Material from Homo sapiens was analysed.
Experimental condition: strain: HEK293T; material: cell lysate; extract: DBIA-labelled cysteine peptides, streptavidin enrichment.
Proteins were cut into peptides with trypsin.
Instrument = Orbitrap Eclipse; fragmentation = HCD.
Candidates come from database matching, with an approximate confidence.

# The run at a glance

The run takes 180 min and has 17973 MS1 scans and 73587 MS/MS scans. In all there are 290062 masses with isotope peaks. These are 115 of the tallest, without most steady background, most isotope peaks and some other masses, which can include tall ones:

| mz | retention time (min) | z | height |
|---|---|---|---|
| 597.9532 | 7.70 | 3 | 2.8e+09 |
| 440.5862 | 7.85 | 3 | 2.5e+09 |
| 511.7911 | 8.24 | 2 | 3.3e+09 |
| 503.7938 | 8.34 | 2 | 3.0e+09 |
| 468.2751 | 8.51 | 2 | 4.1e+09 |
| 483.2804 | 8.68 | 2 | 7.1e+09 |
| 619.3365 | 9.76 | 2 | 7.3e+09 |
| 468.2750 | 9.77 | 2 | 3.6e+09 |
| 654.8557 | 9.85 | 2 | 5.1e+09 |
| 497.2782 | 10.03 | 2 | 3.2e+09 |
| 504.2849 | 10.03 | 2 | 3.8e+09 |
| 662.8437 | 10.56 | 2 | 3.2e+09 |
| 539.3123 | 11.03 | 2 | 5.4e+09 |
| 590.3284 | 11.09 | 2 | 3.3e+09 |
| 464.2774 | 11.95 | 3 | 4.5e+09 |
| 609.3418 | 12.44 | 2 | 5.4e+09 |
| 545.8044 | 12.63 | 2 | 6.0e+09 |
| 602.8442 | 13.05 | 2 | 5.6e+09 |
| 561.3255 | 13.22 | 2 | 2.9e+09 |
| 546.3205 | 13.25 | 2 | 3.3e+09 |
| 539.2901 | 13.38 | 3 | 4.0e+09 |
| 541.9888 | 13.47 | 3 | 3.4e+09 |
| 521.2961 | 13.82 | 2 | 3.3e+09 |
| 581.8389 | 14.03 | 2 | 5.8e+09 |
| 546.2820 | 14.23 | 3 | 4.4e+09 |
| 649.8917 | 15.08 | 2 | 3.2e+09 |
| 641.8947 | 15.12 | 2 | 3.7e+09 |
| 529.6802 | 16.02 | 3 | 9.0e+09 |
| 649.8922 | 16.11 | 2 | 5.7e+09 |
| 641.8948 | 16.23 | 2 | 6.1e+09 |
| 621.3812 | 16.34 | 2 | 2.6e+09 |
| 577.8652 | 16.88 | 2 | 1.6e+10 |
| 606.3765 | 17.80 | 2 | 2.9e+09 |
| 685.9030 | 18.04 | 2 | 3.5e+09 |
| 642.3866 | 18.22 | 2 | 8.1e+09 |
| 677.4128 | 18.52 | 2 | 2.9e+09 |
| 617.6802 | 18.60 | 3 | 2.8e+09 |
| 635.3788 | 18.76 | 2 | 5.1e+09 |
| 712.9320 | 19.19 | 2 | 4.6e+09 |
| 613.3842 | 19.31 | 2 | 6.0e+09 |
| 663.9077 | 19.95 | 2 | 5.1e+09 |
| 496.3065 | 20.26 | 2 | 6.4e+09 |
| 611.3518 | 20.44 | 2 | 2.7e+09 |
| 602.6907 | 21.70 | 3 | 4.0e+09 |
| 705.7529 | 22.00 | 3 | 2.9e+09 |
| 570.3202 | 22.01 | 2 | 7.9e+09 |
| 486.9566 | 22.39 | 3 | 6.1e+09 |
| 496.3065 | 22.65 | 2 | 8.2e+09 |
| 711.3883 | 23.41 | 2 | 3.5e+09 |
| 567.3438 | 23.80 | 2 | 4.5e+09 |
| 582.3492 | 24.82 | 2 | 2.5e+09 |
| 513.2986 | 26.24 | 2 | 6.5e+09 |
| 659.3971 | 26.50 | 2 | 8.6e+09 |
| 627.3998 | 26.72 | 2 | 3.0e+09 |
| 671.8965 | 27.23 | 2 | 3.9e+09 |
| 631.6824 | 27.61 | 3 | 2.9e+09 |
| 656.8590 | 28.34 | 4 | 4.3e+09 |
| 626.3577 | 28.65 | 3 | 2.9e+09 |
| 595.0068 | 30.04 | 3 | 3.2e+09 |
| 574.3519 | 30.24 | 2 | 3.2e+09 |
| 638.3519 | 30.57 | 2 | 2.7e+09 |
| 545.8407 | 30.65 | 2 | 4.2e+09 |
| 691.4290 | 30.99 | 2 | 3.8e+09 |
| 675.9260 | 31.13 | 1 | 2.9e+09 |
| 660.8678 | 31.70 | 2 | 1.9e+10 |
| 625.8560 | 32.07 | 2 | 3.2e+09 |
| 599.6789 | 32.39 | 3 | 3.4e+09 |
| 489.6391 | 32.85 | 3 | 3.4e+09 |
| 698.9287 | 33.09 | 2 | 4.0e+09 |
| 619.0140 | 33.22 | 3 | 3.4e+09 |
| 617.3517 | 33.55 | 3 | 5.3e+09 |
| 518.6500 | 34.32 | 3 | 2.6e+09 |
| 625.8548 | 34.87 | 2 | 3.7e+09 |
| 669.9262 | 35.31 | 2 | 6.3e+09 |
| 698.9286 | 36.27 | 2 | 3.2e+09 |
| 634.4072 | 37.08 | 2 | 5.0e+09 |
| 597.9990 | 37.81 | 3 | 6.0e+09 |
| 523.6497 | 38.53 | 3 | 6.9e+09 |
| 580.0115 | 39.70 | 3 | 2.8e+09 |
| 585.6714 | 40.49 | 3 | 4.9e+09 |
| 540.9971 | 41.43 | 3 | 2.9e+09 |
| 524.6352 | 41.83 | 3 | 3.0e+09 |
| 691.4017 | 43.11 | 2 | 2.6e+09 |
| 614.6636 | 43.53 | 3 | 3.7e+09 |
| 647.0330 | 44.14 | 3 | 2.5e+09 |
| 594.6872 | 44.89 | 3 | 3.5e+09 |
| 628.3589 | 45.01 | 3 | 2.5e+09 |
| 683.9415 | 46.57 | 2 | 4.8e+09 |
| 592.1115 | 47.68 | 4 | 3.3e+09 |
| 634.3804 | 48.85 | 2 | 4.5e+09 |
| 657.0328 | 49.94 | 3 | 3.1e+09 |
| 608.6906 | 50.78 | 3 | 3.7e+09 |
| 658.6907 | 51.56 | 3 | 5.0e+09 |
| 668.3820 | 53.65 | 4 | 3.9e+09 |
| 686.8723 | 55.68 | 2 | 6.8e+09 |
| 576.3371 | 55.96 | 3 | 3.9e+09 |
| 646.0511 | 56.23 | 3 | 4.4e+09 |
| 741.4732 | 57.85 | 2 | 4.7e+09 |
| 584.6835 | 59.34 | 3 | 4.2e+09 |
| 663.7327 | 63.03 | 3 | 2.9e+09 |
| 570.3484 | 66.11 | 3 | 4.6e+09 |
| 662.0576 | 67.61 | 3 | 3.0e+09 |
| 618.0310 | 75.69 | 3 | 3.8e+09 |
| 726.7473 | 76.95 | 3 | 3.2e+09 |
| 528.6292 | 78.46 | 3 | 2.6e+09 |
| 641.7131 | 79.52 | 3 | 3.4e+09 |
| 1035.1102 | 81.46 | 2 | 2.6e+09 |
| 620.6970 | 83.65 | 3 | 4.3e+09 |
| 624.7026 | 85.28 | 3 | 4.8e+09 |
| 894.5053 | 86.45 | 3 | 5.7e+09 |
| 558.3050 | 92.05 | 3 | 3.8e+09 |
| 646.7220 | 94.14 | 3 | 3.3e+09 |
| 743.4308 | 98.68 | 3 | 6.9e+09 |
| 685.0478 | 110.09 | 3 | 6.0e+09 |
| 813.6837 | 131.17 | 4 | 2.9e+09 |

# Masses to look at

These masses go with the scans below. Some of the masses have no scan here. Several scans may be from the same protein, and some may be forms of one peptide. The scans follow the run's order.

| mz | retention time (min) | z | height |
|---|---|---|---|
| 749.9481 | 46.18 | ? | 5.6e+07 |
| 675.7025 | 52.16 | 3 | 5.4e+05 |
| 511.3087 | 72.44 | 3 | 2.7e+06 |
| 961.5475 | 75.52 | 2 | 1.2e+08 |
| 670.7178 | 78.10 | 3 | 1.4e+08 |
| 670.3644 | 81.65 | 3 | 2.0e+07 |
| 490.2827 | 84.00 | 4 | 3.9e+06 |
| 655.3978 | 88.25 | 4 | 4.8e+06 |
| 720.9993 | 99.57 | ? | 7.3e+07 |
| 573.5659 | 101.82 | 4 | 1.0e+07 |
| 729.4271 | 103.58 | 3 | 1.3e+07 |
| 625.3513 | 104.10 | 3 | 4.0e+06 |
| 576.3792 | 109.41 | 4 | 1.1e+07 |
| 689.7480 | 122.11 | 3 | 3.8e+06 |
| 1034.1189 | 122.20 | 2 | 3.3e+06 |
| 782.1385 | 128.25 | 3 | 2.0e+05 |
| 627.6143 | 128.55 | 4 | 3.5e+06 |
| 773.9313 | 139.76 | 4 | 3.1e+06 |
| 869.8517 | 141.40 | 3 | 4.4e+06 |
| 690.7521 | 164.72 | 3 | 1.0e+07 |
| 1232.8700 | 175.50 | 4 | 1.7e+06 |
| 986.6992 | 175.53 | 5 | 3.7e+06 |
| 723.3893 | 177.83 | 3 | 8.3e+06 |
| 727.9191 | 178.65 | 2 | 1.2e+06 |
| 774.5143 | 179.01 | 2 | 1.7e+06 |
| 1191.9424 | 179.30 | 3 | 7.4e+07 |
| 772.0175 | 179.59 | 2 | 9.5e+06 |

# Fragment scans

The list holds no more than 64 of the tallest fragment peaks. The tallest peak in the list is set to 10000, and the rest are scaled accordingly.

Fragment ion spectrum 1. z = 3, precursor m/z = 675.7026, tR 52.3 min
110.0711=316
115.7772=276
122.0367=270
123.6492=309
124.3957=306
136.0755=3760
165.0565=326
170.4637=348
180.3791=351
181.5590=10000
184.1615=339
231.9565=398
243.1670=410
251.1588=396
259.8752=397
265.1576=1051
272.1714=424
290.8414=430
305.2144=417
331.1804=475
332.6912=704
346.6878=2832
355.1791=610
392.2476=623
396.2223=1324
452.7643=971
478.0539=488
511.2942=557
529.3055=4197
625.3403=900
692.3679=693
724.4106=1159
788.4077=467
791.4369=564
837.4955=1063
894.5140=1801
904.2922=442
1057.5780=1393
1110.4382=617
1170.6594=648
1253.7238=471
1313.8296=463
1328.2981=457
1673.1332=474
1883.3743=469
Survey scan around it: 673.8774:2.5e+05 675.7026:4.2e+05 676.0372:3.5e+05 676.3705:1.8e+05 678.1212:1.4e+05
Top candidate: (+304.21)-SHYVLYGLVAAM(+15.99)QPR, probability 0.99
Protein: 26S proteasome non-ATPase regulatory subunit 2 (PSMD2, Q13200)
Fragment assignments:
110.0711	Imm-H
136.0755	Imm-Y
265.1576	b2^2
272.1714	y2
305.2144	whole tag
346.6878	b3^2
392.2476	b1
396.2223	b4^2
452.7643	b5^2
511.2942	b2-H2O
529.3055	b2
625.3403	y6-CH4SO
692.3679	b3
724.4106	y7-CH4SO
788.4077	y7
791.4369	b4
837.4955	y8-CH4SO
894.5140	y9-CH4SO
1057.5780	y10-CH4SO
1170.6594	y11-CH4SO

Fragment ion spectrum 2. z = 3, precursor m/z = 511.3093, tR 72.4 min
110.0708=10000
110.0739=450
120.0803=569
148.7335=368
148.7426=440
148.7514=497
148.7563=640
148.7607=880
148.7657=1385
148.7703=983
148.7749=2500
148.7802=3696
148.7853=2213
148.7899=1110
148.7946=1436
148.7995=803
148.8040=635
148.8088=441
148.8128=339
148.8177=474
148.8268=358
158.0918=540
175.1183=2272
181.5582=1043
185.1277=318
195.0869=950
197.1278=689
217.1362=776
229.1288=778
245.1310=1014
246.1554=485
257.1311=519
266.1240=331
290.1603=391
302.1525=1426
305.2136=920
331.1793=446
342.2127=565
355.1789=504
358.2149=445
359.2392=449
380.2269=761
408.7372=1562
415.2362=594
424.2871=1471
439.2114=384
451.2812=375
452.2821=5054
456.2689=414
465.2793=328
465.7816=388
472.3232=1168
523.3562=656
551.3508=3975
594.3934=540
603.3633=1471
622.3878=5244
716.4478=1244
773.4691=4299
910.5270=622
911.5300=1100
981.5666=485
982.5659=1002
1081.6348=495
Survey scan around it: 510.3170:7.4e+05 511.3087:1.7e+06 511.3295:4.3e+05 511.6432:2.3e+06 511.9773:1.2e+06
Top candidate: (+304.21)-FVAHGLMILAR, probability 0.99
Protein: DNA topoisomerase 3-alpha (TOP3A, Q13472)
Fragment assignments:
110.0708	Imm-H
120.0803	Imm-F
158.0918	y1-NH3
175.1183	y1
185.1277	LA internal
195.0869	HG internal
217.1362	LM-CO internal
229.1288	y2-NH3
245.1310	LM internal
246.1554	y2
266.1240	AHG internal
302.1525	GLM internal
305.2136	whole tag
342.2127	y3-NH3
358.2149	LMI internal
359.2392	y3
380.2269	b4^2
408.7372	b5^2
415.2362	GLMI internal
424.2871	a1
439.2114	HGLM internal
452.2821	b1
456.2689	b6-H2O^2
465.2793	b6^2
465.7816	b6^2 isotope
472.3232	y4
523.3562	a2
551.3508	b2
594.3934	a3
603.3633	y5
622.3878	b3
716.4478	y6
773.4691	y7
910.5270	y8
981.5666	y9

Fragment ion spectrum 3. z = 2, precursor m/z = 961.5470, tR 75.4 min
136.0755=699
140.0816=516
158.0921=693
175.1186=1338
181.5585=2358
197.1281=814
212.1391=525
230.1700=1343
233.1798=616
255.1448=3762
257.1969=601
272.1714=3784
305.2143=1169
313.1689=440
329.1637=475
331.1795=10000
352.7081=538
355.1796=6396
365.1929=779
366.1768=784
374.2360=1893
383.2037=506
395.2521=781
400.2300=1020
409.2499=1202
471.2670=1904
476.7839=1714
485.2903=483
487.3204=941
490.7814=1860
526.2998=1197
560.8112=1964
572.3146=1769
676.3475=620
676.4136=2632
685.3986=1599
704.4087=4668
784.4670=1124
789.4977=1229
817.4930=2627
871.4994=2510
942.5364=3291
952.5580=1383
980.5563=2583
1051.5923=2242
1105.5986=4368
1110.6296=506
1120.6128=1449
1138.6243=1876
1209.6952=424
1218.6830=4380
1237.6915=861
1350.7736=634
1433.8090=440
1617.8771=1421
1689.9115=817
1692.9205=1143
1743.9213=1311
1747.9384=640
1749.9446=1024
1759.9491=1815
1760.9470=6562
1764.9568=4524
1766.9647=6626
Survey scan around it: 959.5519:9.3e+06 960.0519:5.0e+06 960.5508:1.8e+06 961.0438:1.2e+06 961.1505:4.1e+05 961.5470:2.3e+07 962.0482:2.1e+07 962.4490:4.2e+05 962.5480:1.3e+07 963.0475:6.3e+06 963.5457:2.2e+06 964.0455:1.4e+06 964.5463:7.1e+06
Top candidate: (+304.21)-HYVLYGLVAAMQPR, probability 0.50
Protein: 26S proteasome non-ATPase regulatory subunit 2 (PSMD2, Q13200), if the peptide is right
Fragment assignments:
136.0755	Imm-Y
158.0921	y1-NH3
175.1186	y1
255.1448	y2-NH3
272.1714	y2
305.2143	whole tag
383.2037	y3-NH3
400.2300	y3
676.4136	a3
704.4087	b3
789.4977	a4
817.4930	b4
942.5364	y9
952.5580	a5
980.5563	b5
1105.5986	y10
1218.6830	y11
1747.9384	b13

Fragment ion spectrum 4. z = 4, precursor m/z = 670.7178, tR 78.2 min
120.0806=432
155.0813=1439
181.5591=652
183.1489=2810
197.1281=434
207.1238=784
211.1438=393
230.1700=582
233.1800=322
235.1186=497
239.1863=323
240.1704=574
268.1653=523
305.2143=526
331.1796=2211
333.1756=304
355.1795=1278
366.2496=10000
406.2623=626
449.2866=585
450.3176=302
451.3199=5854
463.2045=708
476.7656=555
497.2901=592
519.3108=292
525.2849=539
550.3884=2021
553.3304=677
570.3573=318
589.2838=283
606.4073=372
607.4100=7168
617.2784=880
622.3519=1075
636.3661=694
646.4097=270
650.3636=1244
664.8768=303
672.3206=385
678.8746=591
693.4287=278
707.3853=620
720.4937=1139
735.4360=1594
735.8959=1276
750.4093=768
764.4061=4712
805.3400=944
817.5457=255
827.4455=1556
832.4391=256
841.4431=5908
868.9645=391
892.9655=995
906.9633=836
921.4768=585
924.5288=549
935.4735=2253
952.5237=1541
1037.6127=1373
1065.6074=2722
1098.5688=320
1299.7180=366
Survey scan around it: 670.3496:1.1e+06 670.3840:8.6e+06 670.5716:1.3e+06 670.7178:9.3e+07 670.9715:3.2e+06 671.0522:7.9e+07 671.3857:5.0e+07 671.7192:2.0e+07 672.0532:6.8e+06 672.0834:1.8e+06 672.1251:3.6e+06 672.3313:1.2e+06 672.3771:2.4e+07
Top candidate: no confident match

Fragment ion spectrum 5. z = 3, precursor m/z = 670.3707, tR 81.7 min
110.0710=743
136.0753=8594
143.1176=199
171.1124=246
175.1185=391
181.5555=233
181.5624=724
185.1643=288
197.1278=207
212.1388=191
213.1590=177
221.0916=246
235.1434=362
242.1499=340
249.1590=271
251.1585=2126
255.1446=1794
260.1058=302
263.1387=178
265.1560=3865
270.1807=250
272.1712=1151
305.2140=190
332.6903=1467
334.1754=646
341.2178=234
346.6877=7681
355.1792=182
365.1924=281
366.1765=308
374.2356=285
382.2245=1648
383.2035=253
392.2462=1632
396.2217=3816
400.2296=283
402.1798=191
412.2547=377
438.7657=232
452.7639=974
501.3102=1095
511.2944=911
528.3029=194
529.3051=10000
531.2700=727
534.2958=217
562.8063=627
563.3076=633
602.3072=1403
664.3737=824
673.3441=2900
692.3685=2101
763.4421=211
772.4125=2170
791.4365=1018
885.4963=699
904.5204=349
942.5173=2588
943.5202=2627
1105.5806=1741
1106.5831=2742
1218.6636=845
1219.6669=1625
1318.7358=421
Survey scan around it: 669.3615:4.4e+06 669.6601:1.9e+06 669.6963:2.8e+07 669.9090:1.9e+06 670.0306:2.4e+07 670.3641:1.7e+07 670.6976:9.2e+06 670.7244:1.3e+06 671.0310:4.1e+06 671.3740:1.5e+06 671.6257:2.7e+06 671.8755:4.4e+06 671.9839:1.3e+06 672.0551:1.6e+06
Against scan 1, the neutral mass is about 16.00 Da lighter. The peaks in common include that scan's b2, b2^2, b3, b3^2, b4, b4^2, b5^2 and y2. Moved by the same mass: scan 1's y7 to 772.4125.
Top candidate: (+304.21)-SHYVLYGLVAAMQPR, probability 0.99
Protein: 26S proteasome non-ATPase regulatory subunit 2 (PSMD2, Q13200)
Fragment assignments:
110.0710	Imm-H
136.0753	Imm-Y
143.1176	GL-CO internal
171.1124	GL internal
175.1185	y1
185.1643	VL-CO internal
213.1590	VL internal
221.0916	YG internal
235.1434	YV-CO internal
242.1499	VAA internal
255.1446	y2-NH3
260.1058	MQ internal
263.1387	YV internal
265.1560	b2^2
270.1807	GLV internal
272.1712	y2
305.2140	whole tag
334.1754	LYG internal
341.2178	GLVA internal
346.6877	b3^2
383.2035	y3-NH3
392.2462	b1
396.2217	b4^2
400.2296	y3
402.1798	AAMQ internal
452.7639	b5^2
501.3102	a2
511.2944	b2-H2O
529.3051	b2
531.2700	y4
534.2958	b6^2
562.8063	b7^2
563.3076	b7^2 isotope
602.3072	y5
673.3441	y6
692.3685	b3
763.4421	a4
772.4125	y7
791.4365	b4
885.4963	y8
904.5204	b5
942.5173	y9
943.5202	y9 isotope
1105.5806	y10
1218.6636	y11
1219.6669	b8-H2O
1318.7358	b9-H2O

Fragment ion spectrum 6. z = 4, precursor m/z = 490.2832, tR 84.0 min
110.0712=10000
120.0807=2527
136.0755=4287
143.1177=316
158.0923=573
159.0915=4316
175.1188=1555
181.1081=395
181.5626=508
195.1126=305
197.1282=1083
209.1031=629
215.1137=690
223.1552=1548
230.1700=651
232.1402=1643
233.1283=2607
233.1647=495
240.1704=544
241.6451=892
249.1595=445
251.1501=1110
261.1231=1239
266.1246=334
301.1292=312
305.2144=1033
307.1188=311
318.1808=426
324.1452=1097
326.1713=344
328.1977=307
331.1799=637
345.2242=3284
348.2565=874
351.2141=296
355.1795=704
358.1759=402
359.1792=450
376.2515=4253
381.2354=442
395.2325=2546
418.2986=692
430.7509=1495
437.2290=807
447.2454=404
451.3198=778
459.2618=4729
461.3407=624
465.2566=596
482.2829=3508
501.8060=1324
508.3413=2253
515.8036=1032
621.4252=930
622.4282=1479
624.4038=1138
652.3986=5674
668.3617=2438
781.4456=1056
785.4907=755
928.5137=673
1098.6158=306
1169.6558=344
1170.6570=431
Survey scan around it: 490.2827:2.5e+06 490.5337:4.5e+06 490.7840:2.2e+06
Top candidate: (+304.21)-ALYHAGLFLWHIGR, probability 0.99
Protein: Tetratricopeptide repeat protein 21B (TTC21B, Q7Z4L5)
Fragment assignments:
110.0712	Imm-H
120.0807	Imm-F
136.0755	Imm-Y
158.0923	y1-NH3
159.0915	Imm-W
175.1188	y1
181.1081	HA-CO internal
209.1031	HA internal
215.1137	y2-NH3
223.1552	HI-CO internal
232.1402	y2
241.6451	y4^2
251.1501	HI internal
266.1246	HAG internal
301.1292	YH internal
305.2144	whole tag
318.1808	GLF internal
324.1452	WH internal
326.1713	y5-NH3^2
328.1977	y3-NH3
345.2242	y3
348.2565	a1
376.2515	b1
395.2325	b4^2
430.7509	b5^2
437.2290	LWH internal
459.2618	b6^2
461.3407	a2
465.2566	y4-NH3
482.2829	y4
515.8036	b7^2
624.4038	a3
652.3986	b3
668.3617	y5
781.4456	y6
928.5137	y7
1098.6158	y9
1169.6558	y10
1170.6570	y10 isotope

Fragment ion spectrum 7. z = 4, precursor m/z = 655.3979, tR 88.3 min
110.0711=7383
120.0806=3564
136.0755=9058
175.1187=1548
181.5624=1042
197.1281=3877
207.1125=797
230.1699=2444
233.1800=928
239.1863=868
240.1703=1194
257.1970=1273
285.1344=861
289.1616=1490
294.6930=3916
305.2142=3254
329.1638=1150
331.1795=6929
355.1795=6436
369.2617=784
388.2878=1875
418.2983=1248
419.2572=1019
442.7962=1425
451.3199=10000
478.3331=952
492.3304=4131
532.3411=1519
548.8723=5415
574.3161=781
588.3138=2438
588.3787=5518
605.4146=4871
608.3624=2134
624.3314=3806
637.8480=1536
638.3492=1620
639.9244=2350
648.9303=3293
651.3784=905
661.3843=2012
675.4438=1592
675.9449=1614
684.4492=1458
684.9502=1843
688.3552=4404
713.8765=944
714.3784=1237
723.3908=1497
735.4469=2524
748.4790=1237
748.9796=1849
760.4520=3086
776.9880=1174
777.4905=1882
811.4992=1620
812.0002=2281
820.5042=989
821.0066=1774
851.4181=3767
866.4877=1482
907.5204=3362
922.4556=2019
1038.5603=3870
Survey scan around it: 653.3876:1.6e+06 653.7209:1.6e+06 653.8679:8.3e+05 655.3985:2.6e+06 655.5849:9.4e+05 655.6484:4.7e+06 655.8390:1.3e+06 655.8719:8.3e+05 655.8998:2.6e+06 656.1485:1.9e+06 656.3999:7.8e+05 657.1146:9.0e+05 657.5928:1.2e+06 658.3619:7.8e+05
Top candidate: (+304.21)-K(+304.21)FVLLSAQGSLMFHK(+304.21), probability 0.99
Protein: Nuclear pore complex protein Nup155 (NUP155, O75694)
Fragment assignments:
110.0711	Imm-H
120.0806	Imm-F
285.1344	FH internal
294.6930	y2^2
305.2142	whole tag
369.2617	b1^2
442.7962	b2^2
451.3199	y1
492.3304	b3^2
548.8723	b4^2
588.3787	y2
605.4146	b5^2
639.9244	b6-H2O^2
648.9303	b6^2
675.4438	b7-H2O^2
675.9449	b7-H2O^2 isotope
684.4492	b7^2
684.9502	b7^2 isotope
735.4469	y3
748.4790	b8^2
748.9796	b8^2 isotope
776.9880	b9^2
777.4905	b9^2 isotope
811.4992	b10-H2O^2
812.0002	b10-H2O^2 isotope
820.5042	b10^2
821.0066	b10^2 isotope
866.4877	y4

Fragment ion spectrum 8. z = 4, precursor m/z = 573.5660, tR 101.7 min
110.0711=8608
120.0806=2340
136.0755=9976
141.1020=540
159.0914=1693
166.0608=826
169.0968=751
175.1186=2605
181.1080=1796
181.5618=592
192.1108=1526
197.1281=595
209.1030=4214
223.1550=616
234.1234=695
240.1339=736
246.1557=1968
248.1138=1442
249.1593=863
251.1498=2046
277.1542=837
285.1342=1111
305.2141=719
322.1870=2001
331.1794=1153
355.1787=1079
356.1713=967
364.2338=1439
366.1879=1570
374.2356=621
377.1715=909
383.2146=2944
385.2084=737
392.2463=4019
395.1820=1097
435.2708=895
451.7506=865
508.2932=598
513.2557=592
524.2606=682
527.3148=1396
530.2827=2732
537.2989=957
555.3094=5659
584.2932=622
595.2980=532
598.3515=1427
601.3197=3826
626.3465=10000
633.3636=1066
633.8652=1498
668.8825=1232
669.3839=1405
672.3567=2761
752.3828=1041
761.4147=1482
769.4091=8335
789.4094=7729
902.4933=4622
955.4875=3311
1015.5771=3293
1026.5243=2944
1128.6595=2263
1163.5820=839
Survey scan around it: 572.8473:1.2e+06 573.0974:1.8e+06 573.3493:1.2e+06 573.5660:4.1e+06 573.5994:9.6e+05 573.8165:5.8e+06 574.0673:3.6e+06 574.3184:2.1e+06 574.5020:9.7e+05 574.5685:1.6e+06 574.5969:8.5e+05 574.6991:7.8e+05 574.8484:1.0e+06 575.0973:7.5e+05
Top candidate: (+304.21)-SYAYLLLHAWPAAFHAR, probability 0.99
Protein: Alpha-1,2-mannosyltransferase ALG9 (ALG9, Q9H6U8)
Fragment assignments:
110.0711	Imm-H
120.0806	Imm-F
136.0755	Imm-Y
141.1020	PA-CO internal
159.0914	Imm-W
169.0968	PA internal
175.1186	y1
181.1080	HA-CO internal
192.1108	y3^2
209.1030	HA internal
223.1550	LH-CO internal
240.1339	PAA internal
246.1557	y2
249.1593	YL-CO internal
251.1498	LH internal
277.1542	YL internal
285.1342	FH internal
305.2141	whole tag
322.1870	LHA internal
355.1787	AWP internal
356.1713	AFH internal
364.2338	LLH internal
366.1879	y3-NH3
383.2146	y3
385.2084	y7^2
392.2463	b1
395.1820	HAW internal
435.2708	LLHA internal
513.2557	y4-NH3
524.2606	PAAFH internal
527.3148	a2
530.2827	y4
537.2989	b2-H2O
555.3094	b2
584.2932	y5-NH3
595.2980	PAAFHA internal
598.3515	a3
601.3197	y5
626.3465	b3
633.3636	b8^2
633.8652	b8^2 isotope
668.8825	b9^2
669.3839	b9^2 isotope
672.3567	y6
752.3828	y7-NH3
761.4147	a4
769.4091	y7
789.4094	b4
902.4933	b5
955.4875	y8
1015.5771	b6
1026.5243	y9
1128.6595	b7
1163.5820	y10

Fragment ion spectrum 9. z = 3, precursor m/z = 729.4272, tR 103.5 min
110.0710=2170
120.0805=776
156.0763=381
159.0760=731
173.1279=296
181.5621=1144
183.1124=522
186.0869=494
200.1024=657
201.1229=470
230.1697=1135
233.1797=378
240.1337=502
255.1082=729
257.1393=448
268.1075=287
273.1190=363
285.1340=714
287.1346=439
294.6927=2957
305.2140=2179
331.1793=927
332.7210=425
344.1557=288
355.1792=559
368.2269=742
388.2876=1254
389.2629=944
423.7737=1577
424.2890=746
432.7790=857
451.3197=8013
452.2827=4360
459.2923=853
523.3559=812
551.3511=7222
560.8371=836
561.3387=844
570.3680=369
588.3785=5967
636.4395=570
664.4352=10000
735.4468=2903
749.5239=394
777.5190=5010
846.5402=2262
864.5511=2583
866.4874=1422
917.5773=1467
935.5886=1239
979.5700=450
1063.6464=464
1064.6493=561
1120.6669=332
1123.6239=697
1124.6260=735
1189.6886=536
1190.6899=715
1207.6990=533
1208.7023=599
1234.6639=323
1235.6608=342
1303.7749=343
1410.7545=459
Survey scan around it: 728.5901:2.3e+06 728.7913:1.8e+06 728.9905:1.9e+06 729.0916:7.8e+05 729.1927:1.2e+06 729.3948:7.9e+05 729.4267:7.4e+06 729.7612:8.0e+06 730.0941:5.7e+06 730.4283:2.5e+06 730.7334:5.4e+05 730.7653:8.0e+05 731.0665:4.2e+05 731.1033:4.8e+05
Compared with scan 7, this peptide measures about 432.30 Da lighter. Shared peaks include scan 7's y1, y2, y2^2, y3 and y4.
Top candidate: (+304.21)-FVLLSAQGSLMFHK(+304.21), probability 0.99
Protein: Nuclear pore complex protein Nup155 (NUP155, O75694)
Fragment assignments:
110.0710	Imm-H
120.0805	Imm-F
159.0760	SA internal
173.1279	LS-CO internal
183.1124	LS-H2O internal
186.0869	QG internal
200.1024	AQ internal
201.1229	LS internal
255.1082	QGS-H2O internal
257.1393	FH-CO internal
273.1190	QGS internal
285.1340	FH internal
287.1346	SAQ internal
294.6927	y2^2
305.2140	whole tag
344.1557	SAQG internal
368.2269	y3^2
424.2890	a1
451.3197	y1
452.2827	b1
523.3559	a2
551.3511	b2
570.3680	y2-H2O
588.3785	y2
636.4395	a3
664.4352	b3
735.4468	y3
749.5239	a4
777.5190	b4
846.5402	b5-H2O
864.5511	b5
866.4874	y4
917.5773	b6-H2O
935.5886	b6
979.5700	y5
1063.6464	b7
1064.6493	b7 isotope
1120.6669	b8
1123.6239	y7
1124.6260	y7 isotope
1189.6886	b9-H2O
1190.6899	b9-H2O isotope
1207.6990	b9
1208.7023	b9 isotope
1234.6639	y8-NH3
1235.6608	y8-NH3 isotope

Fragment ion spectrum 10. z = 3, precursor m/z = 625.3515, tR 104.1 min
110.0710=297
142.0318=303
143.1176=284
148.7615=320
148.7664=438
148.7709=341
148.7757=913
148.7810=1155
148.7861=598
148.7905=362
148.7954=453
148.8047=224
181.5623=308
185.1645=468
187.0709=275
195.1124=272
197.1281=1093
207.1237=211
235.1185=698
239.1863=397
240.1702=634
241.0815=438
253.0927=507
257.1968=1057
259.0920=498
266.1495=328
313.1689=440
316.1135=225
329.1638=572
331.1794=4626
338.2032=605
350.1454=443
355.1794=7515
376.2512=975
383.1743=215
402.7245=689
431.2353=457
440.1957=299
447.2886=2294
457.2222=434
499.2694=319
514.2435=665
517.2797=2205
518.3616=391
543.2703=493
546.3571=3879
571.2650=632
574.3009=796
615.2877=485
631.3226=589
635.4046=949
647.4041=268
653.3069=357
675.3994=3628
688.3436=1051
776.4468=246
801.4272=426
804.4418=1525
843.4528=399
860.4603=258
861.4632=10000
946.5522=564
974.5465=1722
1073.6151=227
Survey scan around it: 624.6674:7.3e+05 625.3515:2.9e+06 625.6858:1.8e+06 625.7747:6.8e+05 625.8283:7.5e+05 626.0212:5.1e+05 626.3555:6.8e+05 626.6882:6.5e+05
Top candidate: unassigned

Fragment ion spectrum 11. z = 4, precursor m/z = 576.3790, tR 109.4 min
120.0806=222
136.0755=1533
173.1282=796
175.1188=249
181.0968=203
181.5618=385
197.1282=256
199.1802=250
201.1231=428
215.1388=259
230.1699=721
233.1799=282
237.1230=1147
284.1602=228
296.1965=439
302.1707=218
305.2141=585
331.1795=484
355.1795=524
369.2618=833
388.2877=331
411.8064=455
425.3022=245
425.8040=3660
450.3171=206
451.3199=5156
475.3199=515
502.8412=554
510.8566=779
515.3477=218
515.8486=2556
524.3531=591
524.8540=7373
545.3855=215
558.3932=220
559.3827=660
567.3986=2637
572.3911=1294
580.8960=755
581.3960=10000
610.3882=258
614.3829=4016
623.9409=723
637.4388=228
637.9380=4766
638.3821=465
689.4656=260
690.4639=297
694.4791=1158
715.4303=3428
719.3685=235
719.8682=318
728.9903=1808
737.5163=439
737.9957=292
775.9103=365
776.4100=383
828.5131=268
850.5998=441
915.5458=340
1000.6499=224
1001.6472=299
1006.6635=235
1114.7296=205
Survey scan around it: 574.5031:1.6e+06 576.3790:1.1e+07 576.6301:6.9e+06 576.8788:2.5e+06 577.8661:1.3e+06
Top candidate: (+304.21)-K(+304.21)IPTIILSITYK(+304.21), probability 0.99
Protein: Ankyrin repeat and SAM domain-containing protein 1A (ANKS1A, Q92625)
Fragment assignments:
136.0755	Imm-Y
173.1282	LS-CO internal
197.1282	TI-H2O internal
201.1231	LS internal
215.1388	TI internal
284.1602	SIT-H2O internal
302.1707	SIT internal
305.2141	whole tag
369.2618	b1^2
425.8040	b2^2
451.3199	y1
515.8486	b4-H2O^2
524.8540	b4^2
572.3911	b5-H2O^2
581.3960	b5^2
614.3829	y2
637.9380	b6^2
694.4791	b7^2
715.4303	y3
728.9903	b8-H2O^2
737.5163	b1
737.9957	b8^2
828.5131	y4
850.5998	b2
915.5458	y5

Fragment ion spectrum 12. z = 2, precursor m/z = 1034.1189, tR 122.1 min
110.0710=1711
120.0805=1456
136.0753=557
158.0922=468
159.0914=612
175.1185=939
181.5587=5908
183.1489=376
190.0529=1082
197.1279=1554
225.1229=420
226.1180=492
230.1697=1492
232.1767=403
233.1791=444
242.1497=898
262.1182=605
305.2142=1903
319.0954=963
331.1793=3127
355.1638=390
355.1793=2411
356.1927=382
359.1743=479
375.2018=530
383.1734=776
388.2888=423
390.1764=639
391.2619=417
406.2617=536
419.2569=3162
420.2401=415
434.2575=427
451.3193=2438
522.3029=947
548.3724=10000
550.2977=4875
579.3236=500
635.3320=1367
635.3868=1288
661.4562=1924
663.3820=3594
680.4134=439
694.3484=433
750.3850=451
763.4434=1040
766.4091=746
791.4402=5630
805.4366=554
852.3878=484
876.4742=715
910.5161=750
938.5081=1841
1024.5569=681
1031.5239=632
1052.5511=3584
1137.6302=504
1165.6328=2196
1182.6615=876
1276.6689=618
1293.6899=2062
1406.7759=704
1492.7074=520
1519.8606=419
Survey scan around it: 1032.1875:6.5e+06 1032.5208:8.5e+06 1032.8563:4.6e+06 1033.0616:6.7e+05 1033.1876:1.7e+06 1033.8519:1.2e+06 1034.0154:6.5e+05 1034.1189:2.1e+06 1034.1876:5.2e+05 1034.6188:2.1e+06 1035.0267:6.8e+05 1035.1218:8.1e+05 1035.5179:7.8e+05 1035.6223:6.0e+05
Top candidate: (+304.21)-NMLQFNLQILPK(+304.21), probability 0.99
Protein: Eukaryotic translation initiation factor 3 subunit D (EIF3D, O15371)
Fragment assignments:
120.0805	Imm-F
242.1497	LQ internal
262.1182	FN internal
305.2142	whole tag
356.1927	NLQ internal
375.2018	FNL internal
390.1764	QFN internal
391.2619	a1
419.2569	b1
451.3193	y1
522.3029	a2
548.3724	y2
550.2977	b2
635.3868	a3
661.4562	y3
663.3820	b3
763.4434	a4
791.4402	b4
910.5161	a5
938.5081	b5
1024.5569	a6
1052.5511	b6
1165.6328	b7
1276.6689	b8-NH3
1293.6899	b8
1406.7759	b9
1519.8606	b10

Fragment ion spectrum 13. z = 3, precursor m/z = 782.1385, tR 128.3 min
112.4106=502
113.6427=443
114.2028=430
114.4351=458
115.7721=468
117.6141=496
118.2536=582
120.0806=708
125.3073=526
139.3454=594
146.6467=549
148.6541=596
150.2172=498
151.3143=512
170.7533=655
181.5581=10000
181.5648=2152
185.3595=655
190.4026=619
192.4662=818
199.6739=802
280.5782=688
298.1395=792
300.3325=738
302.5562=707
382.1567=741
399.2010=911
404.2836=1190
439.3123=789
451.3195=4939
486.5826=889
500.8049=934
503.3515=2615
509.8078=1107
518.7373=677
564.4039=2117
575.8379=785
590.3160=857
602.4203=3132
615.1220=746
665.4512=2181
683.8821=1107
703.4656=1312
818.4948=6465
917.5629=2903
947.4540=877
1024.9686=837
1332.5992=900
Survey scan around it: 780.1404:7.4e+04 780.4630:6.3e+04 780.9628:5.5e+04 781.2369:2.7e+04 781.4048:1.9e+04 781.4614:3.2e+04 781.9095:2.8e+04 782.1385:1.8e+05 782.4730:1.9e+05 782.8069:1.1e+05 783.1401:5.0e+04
Top candidate: (+304.21)-VVVTDVTSNFLTVTIK(+304.21), probability 0.99
Protein: Chromobox protein homolog 8 (CBX8, Q9HC52)
Fragment assignments:
120.0806	Imm-F
404.2836	b1
451.3195	y1
503.3515	b2
564.4039	y2
602.4203	b3
665.4512	y3
703.4656	b4
818.4948	b5
917.5629	b6

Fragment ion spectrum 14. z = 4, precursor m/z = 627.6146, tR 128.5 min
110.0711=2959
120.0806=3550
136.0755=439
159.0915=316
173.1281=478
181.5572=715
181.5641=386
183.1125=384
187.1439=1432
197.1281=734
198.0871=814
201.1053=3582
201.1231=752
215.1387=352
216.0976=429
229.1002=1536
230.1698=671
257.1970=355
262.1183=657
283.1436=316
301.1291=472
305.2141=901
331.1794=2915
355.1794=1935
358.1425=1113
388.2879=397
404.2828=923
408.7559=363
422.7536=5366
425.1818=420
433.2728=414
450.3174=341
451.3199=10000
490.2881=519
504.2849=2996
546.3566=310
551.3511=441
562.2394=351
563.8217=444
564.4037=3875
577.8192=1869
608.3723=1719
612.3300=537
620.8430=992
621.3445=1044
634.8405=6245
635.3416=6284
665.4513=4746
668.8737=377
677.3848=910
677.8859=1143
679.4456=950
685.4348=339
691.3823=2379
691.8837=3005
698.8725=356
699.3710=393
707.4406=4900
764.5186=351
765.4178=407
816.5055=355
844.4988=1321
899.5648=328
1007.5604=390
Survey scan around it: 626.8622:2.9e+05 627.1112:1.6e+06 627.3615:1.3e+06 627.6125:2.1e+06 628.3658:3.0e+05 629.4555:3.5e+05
Top candidate: (+304.21)-VFGVHYFNIFNTVTLK(+304.21), probability 0.99
Protein: RecQ-like DNA helicase BLM (BLM, P54132)
Fragment assignments:
110.0711	Imm-H
120.0806	Imm-F
136.0755	Imm-Y
173.1281	TV-CO internal
183.1125	TV-H2O internal
187.1439	TL-CO internal
197.1281	TL-H2O internal
198.0871	NT-H2O internal
201.1231	TV internal
215.1387	TL internal
216.0976	NT internal
262.1183	FN internal
301.1291	HY internal
305.2141	whole tag
404.2828	b1
422.7536	b5^2
425.1818	YFN internal
451.3199	y1
504.2849	b6^2
551.3511	b2
562.2394	HYFN internal
564.4037	y2
577.8192	b7^2
608.3723	b3
634.8405	b8^2
635.3416	b8^2 isotope
665.4513	y3
679.4456	a4
691.3823	b9^2
691.8837	b9^2 isotope
707.4406	b4
764.5186	y4
816.5055	a5
844.4988	b5
1007.5604	b6

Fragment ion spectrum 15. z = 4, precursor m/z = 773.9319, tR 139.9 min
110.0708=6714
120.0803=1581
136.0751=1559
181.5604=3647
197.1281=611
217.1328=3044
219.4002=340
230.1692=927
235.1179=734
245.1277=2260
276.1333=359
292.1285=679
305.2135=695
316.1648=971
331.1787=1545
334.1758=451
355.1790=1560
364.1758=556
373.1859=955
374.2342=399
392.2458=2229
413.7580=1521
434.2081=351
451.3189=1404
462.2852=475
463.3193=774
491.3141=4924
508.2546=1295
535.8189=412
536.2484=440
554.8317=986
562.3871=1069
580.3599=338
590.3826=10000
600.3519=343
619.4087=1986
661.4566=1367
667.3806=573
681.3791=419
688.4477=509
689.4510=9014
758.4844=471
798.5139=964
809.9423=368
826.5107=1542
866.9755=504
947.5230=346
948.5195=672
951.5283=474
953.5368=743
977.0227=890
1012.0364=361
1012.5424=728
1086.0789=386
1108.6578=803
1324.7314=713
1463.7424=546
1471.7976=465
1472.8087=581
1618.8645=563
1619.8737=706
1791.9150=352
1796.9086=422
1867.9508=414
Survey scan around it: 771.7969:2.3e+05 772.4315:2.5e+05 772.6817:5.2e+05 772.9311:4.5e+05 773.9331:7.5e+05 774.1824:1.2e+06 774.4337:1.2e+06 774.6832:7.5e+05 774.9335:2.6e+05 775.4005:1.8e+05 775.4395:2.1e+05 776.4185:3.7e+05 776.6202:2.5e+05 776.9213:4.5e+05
Top candidate: (+304.21)-SVVVHPFAGYLFFTDWFRPAK(+304.21), probability 0.99
Protein: Low-density lipoprotein receptor-related protein 2 (LRP2, P98164)
Fragment assignments:
110.0708	Imm-H
120.0803	Imm-F
136.0751	Imm-Y
217.1328	PF-CO internal
235.1179	HP internal
245.1277	PF internal
276.1333	FAG internal
292.1285	AGY internal
305.2135	whole tag
316.1648	PFA internal
334.1758	GYL internal
373.1859	PFAG internal
392.2458	b1
413.7580	b5^2
451.3189	y1
462.2852	b6^2
463.3193	a2
491.3141	b2
535.8189	b7^2
536.2484	PFAGY internal
554.8317	y6^2
562.3871	a3
590.3826	b3
619.4087	y3
661.4566	a4
681.3791	b10^2
689.4510	b4
758.4844	y4-NH3
798.5139	a5
809.9423	y10^2
826.5107	b5
1012.0364	y14^2
1012.5424	y14^2 isotope
1108.6578	y6
1324.7314	y8
1471.7976	y9
1472.8087	y9 isotope
1618.8645	y10
1619.8737	y10 isotope

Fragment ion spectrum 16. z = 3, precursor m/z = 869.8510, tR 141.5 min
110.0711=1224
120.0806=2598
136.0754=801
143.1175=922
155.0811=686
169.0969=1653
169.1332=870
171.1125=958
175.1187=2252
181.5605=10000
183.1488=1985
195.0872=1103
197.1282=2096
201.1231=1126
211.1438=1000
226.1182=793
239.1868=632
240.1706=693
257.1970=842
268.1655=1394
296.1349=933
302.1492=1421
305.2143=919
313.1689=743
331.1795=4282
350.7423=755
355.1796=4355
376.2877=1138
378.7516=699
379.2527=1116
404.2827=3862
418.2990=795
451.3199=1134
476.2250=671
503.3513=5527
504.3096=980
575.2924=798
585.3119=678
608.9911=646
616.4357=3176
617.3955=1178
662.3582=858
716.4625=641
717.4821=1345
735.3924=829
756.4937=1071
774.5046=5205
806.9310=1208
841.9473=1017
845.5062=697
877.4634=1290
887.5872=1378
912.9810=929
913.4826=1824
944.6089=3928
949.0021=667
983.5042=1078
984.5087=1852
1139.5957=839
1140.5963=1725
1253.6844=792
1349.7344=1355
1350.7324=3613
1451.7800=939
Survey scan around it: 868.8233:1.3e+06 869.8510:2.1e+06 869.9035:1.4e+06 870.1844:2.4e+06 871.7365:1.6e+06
Top candidate: (+304.21)-VVITGIGLVTPLGVGTHLVWDR picked at isotope +1, probability 0.99
Protein: 3-oxoacyl-[acyl-carrier-protein] synthase, mitochondrial (OXSM, Q9NWU1)
Fragment assignments:
110.0711	Imm-H
175.1187	y1
268.1655	PLG internal
296.1349	GTH internal
305.2143	whole tag
376.2877	a1
404.2827	b1
476.2250	y3
503.3513	b2
575.2924	y4
616.4357	b3
717.4821	b4
756.4937	b5-H2O
774.5046	b5
887.5872	b6
944.6089	b7
983.5042	y8
984.5087	y8 isotope
1139.5957	y10
1140.5963	y10 isotope
1349.7344	y12
1350.7324	y12 isotope

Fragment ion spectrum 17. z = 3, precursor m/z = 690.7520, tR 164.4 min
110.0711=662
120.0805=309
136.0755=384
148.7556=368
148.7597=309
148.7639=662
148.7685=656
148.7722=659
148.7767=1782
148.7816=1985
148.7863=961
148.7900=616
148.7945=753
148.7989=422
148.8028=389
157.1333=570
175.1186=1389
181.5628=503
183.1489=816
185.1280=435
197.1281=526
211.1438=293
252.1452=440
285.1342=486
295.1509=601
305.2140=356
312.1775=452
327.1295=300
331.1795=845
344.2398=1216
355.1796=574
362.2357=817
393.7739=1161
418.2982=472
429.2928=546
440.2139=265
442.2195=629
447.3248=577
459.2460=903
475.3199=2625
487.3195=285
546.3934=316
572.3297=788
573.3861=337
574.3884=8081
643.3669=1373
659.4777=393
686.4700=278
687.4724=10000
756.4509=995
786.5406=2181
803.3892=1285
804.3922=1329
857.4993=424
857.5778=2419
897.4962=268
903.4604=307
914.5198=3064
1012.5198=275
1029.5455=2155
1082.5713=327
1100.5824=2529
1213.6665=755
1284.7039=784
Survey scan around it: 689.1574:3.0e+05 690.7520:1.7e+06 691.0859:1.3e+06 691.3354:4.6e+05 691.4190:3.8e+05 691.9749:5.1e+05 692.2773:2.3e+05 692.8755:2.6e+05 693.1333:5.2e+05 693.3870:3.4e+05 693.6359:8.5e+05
Top candidate: (+304.21)-GIVLVALADGTLAIFHR, probability 0.99
Protein: C-Jun-amino-terminal kinase-interacting protein 4 (SPAG9, O60271)
Fragment assignments:
110.0711	Imm-H
120.0805	Imm-F
157.1333	AL-CO internal
175.1186	y1
185.1280	AL internal
285.1342	FH internal
295.1509	y2-NH3
305.2140	whole tag
312.1775	y2
362.2357	b1
442.2195	y3-NH3
447.3248	a2
459.2460	y3
475.3199	b2
546.3934	a3
572.3297	y4
574.3884	b3
643.3669	y5
659.4777	a4
687.4724	b4
756.4509	y6
786.5406	b5
857.4993	y7
857.5778	b6
897.4962	y8-NH3
914.5198	y8
1012.5198	y9-NH3
1029.5455	y9
1082.5713	y10-H2O
1100.5824	y10
1213.6665	y11
1284.7039	y12

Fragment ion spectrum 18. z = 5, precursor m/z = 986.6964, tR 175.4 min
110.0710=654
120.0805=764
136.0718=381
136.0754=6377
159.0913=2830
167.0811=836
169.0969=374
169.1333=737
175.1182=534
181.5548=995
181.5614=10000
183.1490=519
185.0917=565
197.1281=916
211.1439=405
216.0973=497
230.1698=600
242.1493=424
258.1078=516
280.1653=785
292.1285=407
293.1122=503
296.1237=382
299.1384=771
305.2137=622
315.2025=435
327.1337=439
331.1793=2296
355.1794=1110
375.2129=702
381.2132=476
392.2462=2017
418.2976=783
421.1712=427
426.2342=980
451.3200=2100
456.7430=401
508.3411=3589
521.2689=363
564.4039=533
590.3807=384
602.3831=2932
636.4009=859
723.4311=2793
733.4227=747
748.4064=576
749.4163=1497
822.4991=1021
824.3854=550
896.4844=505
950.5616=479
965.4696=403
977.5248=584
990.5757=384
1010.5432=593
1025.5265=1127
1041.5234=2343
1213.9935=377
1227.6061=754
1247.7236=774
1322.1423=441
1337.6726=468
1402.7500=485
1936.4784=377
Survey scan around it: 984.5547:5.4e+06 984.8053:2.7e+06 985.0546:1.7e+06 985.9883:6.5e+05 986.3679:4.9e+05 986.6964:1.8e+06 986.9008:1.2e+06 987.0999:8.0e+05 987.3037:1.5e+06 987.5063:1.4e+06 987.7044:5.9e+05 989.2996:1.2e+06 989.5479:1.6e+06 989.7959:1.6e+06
Top candidate: (+304.21)-SPLM(+15.99)YEWYQEYYVGAAHGLAGIYYYLMQPSLQVSQGK(+304.21) picked at isotope +1, probability 0.70 / (+304.21)-SPLM(+15.99)YEWYQEYYVGAAHGLAGIYYYLMQ(+0.98)PSLQVSQGK(+304.21), probability 0.20
Protein: Glutathione S-transferase LANCL1 (LANCL1, O43813)
Fragment assignments under the best match:
110.0710	Imm-H
136.0754	Imm-Y
159.0913	Imm-W
167.0811	PS-H2O internal
183.1490	PL-CO internal
185.0917	PS internal
211.1439	PL internal
216.0973	SQ internal
242.1493	LQ internal
258.1078	QE internal
292.1285	YQ internal
293.1122	YE internal
299.1384	YY-CO internal
305.2137	whole tag
327.1337	YY internal
392.2462	b1
421.1712	YQE internal
426.2342	QPSL internal
451.3200	y1
508.3411	y2
602.3831	b3
636.4009	y3
723.4311	y4
749.4163	b4
822.4991	y5
950.5616	y6
977.5248	b6-CH4SO
1041.5234	b6
1227.6061	b7
1247.7236	y9

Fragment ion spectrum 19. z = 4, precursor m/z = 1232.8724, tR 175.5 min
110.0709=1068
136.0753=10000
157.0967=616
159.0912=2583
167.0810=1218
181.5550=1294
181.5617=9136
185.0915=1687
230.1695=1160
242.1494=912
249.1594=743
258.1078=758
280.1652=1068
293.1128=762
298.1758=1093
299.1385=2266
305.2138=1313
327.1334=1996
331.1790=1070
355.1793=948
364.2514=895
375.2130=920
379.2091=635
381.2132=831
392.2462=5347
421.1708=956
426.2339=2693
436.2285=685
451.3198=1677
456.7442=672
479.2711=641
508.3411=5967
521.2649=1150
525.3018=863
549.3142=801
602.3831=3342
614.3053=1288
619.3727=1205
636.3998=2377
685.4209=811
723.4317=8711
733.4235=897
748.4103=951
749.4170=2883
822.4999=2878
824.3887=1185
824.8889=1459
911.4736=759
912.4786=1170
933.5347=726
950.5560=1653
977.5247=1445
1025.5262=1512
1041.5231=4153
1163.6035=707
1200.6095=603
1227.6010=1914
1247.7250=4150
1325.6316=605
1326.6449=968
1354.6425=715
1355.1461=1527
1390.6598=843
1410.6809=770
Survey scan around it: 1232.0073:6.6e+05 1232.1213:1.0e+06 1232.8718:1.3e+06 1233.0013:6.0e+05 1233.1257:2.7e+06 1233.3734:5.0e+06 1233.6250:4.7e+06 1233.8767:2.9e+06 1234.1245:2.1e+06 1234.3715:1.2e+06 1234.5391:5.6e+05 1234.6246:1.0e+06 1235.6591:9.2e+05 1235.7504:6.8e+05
Top candidate: (+304.21)-SPLM(+15.99)YEWYQEYYVGAAHGLAGIYYYLMQPSLQVSQGK(+304.21), probability 0.90
Protein: Glutathione S-transferase LANCL1 (LANCL1, O43813)
Fragment assignments:
110.0709	Imm-H
136.0753	Imm-Y
157.0967	VG internal
159.0912	Imm-W
167.0810	PS-H2O internal
185.0915	PS internal
242.1494	LQ internal
258.1078	QE internal
280.1652	PSL-H2O internal
293.1128	YE internal
298.1758	PSL internal
299.1385	YY-CO internal
305.2138	whole tag
327.1334	YY internal
364.2514	a1
379.2091	AHGL internal
392.2462	b1
421.1708	YQE internal
426.2339	QPSL internal
451.3198	y1
508.3411	y2
525.3018	PSLQV internal
602.3831	b3
619.3727	y3-NH3
636.3998	y3
685.4209	b4-CH4SO
723.4317	y4
749.4170	b4
822.4999	y5
912.4786	b5
933.5347	y6-NH3
950.5560	y6
977.5247	b6-CH4SO
1041.5231	b6
1163.6035	b7-CH4SO
1227.6010	b7
1247.7250	y9
1325.6316	b20^2
1390.6598	b8
1410.6809	b22^2

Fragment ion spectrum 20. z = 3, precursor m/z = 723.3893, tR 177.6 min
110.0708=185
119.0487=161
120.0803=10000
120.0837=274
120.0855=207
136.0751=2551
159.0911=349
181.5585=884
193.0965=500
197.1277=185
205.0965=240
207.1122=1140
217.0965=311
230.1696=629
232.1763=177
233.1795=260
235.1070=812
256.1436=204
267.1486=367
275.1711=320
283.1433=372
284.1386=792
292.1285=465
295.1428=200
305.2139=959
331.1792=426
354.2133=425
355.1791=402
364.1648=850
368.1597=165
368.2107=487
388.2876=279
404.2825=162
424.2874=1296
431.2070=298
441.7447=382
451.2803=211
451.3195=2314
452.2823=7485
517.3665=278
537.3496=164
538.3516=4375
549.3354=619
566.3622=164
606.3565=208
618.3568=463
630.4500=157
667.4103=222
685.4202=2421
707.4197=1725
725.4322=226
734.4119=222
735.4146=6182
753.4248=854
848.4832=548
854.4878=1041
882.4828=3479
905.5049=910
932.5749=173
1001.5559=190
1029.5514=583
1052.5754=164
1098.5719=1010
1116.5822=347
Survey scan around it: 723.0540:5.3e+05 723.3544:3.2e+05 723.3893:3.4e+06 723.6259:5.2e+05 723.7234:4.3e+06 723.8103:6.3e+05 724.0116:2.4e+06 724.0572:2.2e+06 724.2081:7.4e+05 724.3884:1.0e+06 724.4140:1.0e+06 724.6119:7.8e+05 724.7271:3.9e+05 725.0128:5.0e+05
Top candidate: (+304.21)-FPWFFSFGYFSK(+304.21), probability 0.99
Protein: Saccharopine dehydrogenase-like oxidoreductase (SCCPDH, Q8NBX0)
Fragment assignments:
120.0803	Imm-F
136.0751	Imm-Y
159.0911	Imm-W
205.0965	FG internal
207.1122	FS-CO internal
217.0965	FS-H2O internal
235.1070	FS internal
256.1436	PW-CO internal
267.1486	FF-CO internal
284.1386	PW internal
292.1285	SFG internal
295.1428	FF internal
305.2139	whole tag
368.1597	FGY internal
424.2874	a1
431.2070	PWF internal
451.3195	y1
452.2823	b1
538.3516	y2
549.3354	b2
667.4103	y3-H2O
685.4202	y3
707.4197	a3
735.4146	b3
848.4832	y4
854.4878	a4
882.4828	b4
905.5049	y5
1001.5559	a5
1029.5514	b5
1052.5754	y6
1098.5719	b6-H2O
1116.5822	b6

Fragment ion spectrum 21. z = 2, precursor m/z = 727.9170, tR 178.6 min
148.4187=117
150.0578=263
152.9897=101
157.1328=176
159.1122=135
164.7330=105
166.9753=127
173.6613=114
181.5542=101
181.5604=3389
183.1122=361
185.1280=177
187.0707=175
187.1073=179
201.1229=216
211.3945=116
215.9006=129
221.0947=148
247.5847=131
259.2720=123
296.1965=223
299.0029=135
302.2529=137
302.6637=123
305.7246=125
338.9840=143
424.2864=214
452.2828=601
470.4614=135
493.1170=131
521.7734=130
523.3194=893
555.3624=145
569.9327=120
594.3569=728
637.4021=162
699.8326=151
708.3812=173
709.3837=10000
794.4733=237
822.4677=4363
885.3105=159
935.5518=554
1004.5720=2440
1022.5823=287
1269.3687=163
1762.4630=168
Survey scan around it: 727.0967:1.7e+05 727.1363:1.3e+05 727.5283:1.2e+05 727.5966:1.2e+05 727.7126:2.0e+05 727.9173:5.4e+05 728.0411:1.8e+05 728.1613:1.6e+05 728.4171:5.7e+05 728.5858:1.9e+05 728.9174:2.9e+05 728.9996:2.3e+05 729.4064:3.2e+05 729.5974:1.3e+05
Top candidate: (+304.21)-FAADIISVLAM, probability 0.99
Protein: 26S proteasome non-ATPase regulatory subunit 2 (PSMD2, Q13200)
Fragment assignments:
150.0578	y1
157.1328	LA-CO internal
159.1122	SV-CO internal
183.1122	IS-H2O internal
185.1280	LA internal
187.0707	AD internal
187.1073	SV internal
201.1229	IS internal
221.0947	y2
424.2864	a1
452.2828	b1
523.3194	b2
594.3569	b3
709.3837	b4
794.4733	a5
822.4677	b5
935.5518	b6
1004.5720	b7-H2O
1022.5823	b7

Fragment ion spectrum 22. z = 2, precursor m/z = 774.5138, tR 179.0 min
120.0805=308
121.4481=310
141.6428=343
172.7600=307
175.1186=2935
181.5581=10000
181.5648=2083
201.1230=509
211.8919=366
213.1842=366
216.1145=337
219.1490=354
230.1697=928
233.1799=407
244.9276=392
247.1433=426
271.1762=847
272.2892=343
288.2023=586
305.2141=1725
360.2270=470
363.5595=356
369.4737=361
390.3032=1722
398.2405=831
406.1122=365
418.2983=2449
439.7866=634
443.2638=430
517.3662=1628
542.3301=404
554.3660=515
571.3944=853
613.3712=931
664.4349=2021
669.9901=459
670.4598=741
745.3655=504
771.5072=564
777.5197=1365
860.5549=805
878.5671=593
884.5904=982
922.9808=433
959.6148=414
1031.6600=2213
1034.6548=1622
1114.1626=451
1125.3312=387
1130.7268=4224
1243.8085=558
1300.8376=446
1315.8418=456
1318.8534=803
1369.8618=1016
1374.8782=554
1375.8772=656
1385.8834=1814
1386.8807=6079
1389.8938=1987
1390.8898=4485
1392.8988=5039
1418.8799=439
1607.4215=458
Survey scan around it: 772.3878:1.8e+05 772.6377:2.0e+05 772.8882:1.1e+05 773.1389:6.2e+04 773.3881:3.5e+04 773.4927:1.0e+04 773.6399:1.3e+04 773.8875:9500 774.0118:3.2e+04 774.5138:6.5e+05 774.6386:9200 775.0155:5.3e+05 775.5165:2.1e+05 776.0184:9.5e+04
Top candidate: (+304.21)-IVFLTVGLLLR, probability 0.99
Protein: Probable ATP-dependent RNA helicase DHX34 (DHX34, Q14147)
Fragment assignments:
120.0805	Imm-F
175.1186	y1
271.1762	y2-NH3
288.2023	y2
305.2141	whole tag
360.2270	VFL internal
390.3032	a1
418.2983	b1
517.3662	b2
554.3660	y5-NH3
571.3944	y5
664.4349	b3
670.4598	y6
771.5072	y7
777.5197	b4
860.5549	b5-H2O
878.5671	b5
884.5904	y8
959.6148	b6-H2O
1031.6600	y9
1034.6548	b7
1130.7268	y10

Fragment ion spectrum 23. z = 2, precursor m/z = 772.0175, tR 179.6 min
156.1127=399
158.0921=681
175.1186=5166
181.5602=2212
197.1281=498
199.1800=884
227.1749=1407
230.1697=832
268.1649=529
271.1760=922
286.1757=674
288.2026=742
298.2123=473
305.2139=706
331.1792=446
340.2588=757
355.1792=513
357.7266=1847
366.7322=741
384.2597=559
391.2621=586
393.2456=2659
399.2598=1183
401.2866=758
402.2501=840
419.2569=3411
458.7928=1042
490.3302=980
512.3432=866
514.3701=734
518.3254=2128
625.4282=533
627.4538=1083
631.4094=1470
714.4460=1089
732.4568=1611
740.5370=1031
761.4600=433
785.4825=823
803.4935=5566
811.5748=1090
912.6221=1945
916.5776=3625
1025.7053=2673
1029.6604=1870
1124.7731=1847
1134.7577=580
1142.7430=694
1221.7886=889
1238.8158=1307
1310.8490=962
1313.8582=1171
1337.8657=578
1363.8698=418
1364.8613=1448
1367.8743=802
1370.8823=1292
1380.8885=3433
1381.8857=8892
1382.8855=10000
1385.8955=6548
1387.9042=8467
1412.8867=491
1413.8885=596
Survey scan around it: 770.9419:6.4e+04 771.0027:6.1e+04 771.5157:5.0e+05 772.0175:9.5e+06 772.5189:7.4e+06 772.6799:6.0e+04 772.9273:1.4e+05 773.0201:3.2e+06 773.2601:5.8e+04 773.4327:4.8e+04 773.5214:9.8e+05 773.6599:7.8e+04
Top candidate: (+304.21)-NVLTAILLLLR, probability 0.99
Protein: Cilia- and flagella-associated protein 410 (CFAP410, O43822)
Fragment assignments:
158.0921	y1-NH3
175.1186	y1
268.1649	LTA-H2O internal
271.1760	y2-NH3
286.1757	LTA internal
288.2026	y2
298.2123	AIL internal
305.2139	whole tag
340.2588	ILL internal
384.2597	y3-NH3
391.2621	a1
399.2598	LTAI internal
401.2866	y3
419.2569	b1
490.3302	a2
514.3701	y4
518.3254	b2
627.4538	y5
631.4094	b3
714.4460	b4-H2O
732.4568	b4
740.5370	y6
785.4825	b5-H2O
803.4935	b5
811.5748	y7
912.6221	y8
916.5776	b6
1025.7053	y9
1029.6604	b7
1124.7731	y10
1142.7430	b8

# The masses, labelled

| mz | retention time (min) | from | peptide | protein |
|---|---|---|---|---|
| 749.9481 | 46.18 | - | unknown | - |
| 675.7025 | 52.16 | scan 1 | (+304.21)-SHYVLYGLVAAM(+15.99)QPR | PSMD2 |
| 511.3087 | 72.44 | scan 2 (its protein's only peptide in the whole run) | (+304.21)-FVAHGLMILAR | TOP3A (rests on one peptide) |
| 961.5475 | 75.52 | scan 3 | (+304.21)-HYVLYGLVAAMQPR (only a guess) | PSMD2, if the peptide is right |
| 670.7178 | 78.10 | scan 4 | unknown | - |
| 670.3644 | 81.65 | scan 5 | (+304.21)-SHYVLYGLVAAMQPR | PSMD2 |
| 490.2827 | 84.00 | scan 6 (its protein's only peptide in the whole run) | (+304.21)-ALYHAGLFLWHIGR | TTC21B (rests on one peptide) |
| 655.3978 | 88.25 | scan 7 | (+304.21)-K(+304.21)FVLLSAQGSLMFHK(+304.21) | NUP155 |
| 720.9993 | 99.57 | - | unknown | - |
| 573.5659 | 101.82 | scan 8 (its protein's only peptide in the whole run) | (+304.21)-SYAYLLLHAWPAAFHAR | ALG9 (rests on one peptide) |
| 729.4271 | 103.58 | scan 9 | (+304.21)-FVLLSAQGSLMFHK(+304.21) | NUP155 |
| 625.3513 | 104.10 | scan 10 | unknown | - |
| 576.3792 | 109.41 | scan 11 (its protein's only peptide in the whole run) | (+304.21)-K(+304.21)IPTIILSITYK(+304.21) | ANKS1A (rests on one peptide) |
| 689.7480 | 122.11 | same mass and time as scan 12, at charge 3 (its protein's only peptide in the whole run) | (+304.21)-NMLQFNLQILPK(+304.21) | EIF3D (rests on one peptide) |
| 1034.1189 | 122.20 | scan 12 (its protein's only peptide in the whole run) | (+304.21)-NMLQFNLQILPK(+304.21) | EIF3D (rests on one peptide) |
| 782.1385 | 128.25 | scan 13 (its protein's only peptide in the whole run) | (+304.21)-VVVTDVTSNFLTVTIK(+304.21) | CBX8 (rests on one peptide) |
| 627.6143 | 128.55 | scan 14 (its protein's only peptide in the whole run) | (+304.21)-VFGVHYFNIFNTVTLK(+304.21) | BLM (rests on one peptide) |
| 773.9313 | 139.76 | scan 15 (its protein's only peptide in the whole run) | (+304.21)-SVVVHPFAGYLFFTDWFRPAK(+304.21) | LRP2 (rests on one peptide) |
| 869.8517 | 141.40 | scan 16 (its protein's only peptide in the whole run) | (+304.21)-VVITGIGLVTPLGVGTHLVWDR picked at isotope +1 | OXSM (rests on one peptide) |
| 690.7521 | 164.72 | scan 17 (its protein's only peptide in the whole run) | (+304.21)-GIVLVALADGTLAIFHR | SPAG9 (rests on one peptide) |
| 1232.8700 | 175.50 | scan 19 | (+304.21)-SPLM(+15.99)YEWYQEYYVGAAHGLAGIYYYLMQPSLQVSQGK(+304.21) | LANCL1 |
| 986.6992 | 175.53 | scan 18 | (+304.21)-SPLM(+15.99)YEWYQEYYVGAAHGLAGIYYYLMQPSLQVSQGK(+304.21) picked at isotope +1 (uncertain) | LANCL1 |
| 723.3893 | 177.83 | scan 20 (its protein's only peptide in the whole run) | (+304.21)-FPWFFSFGYFSK(+304.21) | SCCPDH (rests on one peptide) |
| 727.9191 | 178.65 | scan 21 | (+304.21)-FAADIISVLAM | PSMD2 |
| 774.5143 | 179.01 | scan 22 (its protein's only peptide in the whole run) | (+304.21)-IVFLTVGLLLR | DHX34 (rests on one peptide) |
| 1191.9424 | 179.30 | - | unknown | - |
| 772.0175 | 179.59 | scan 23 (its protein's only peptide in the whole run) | (+304.21)-NVLTAILLLLR | CFAP410 (rests on one peptide) |

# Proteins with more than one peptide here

- Scans 1, 5 and 21: 2 peptides of 26S proteasome non-ATPase regulatory subunit 2 (PSMD2, Q13200). These scans cover residues 121-131 and 814-828 of its 908 residues. Scan 3 may belong here too.
- Scans 7 and 9: 2 peptides of Nuclear pore complex protein Nup155 (NUP155, O75694). These scans cover residues 499-513 of its 1391 residues.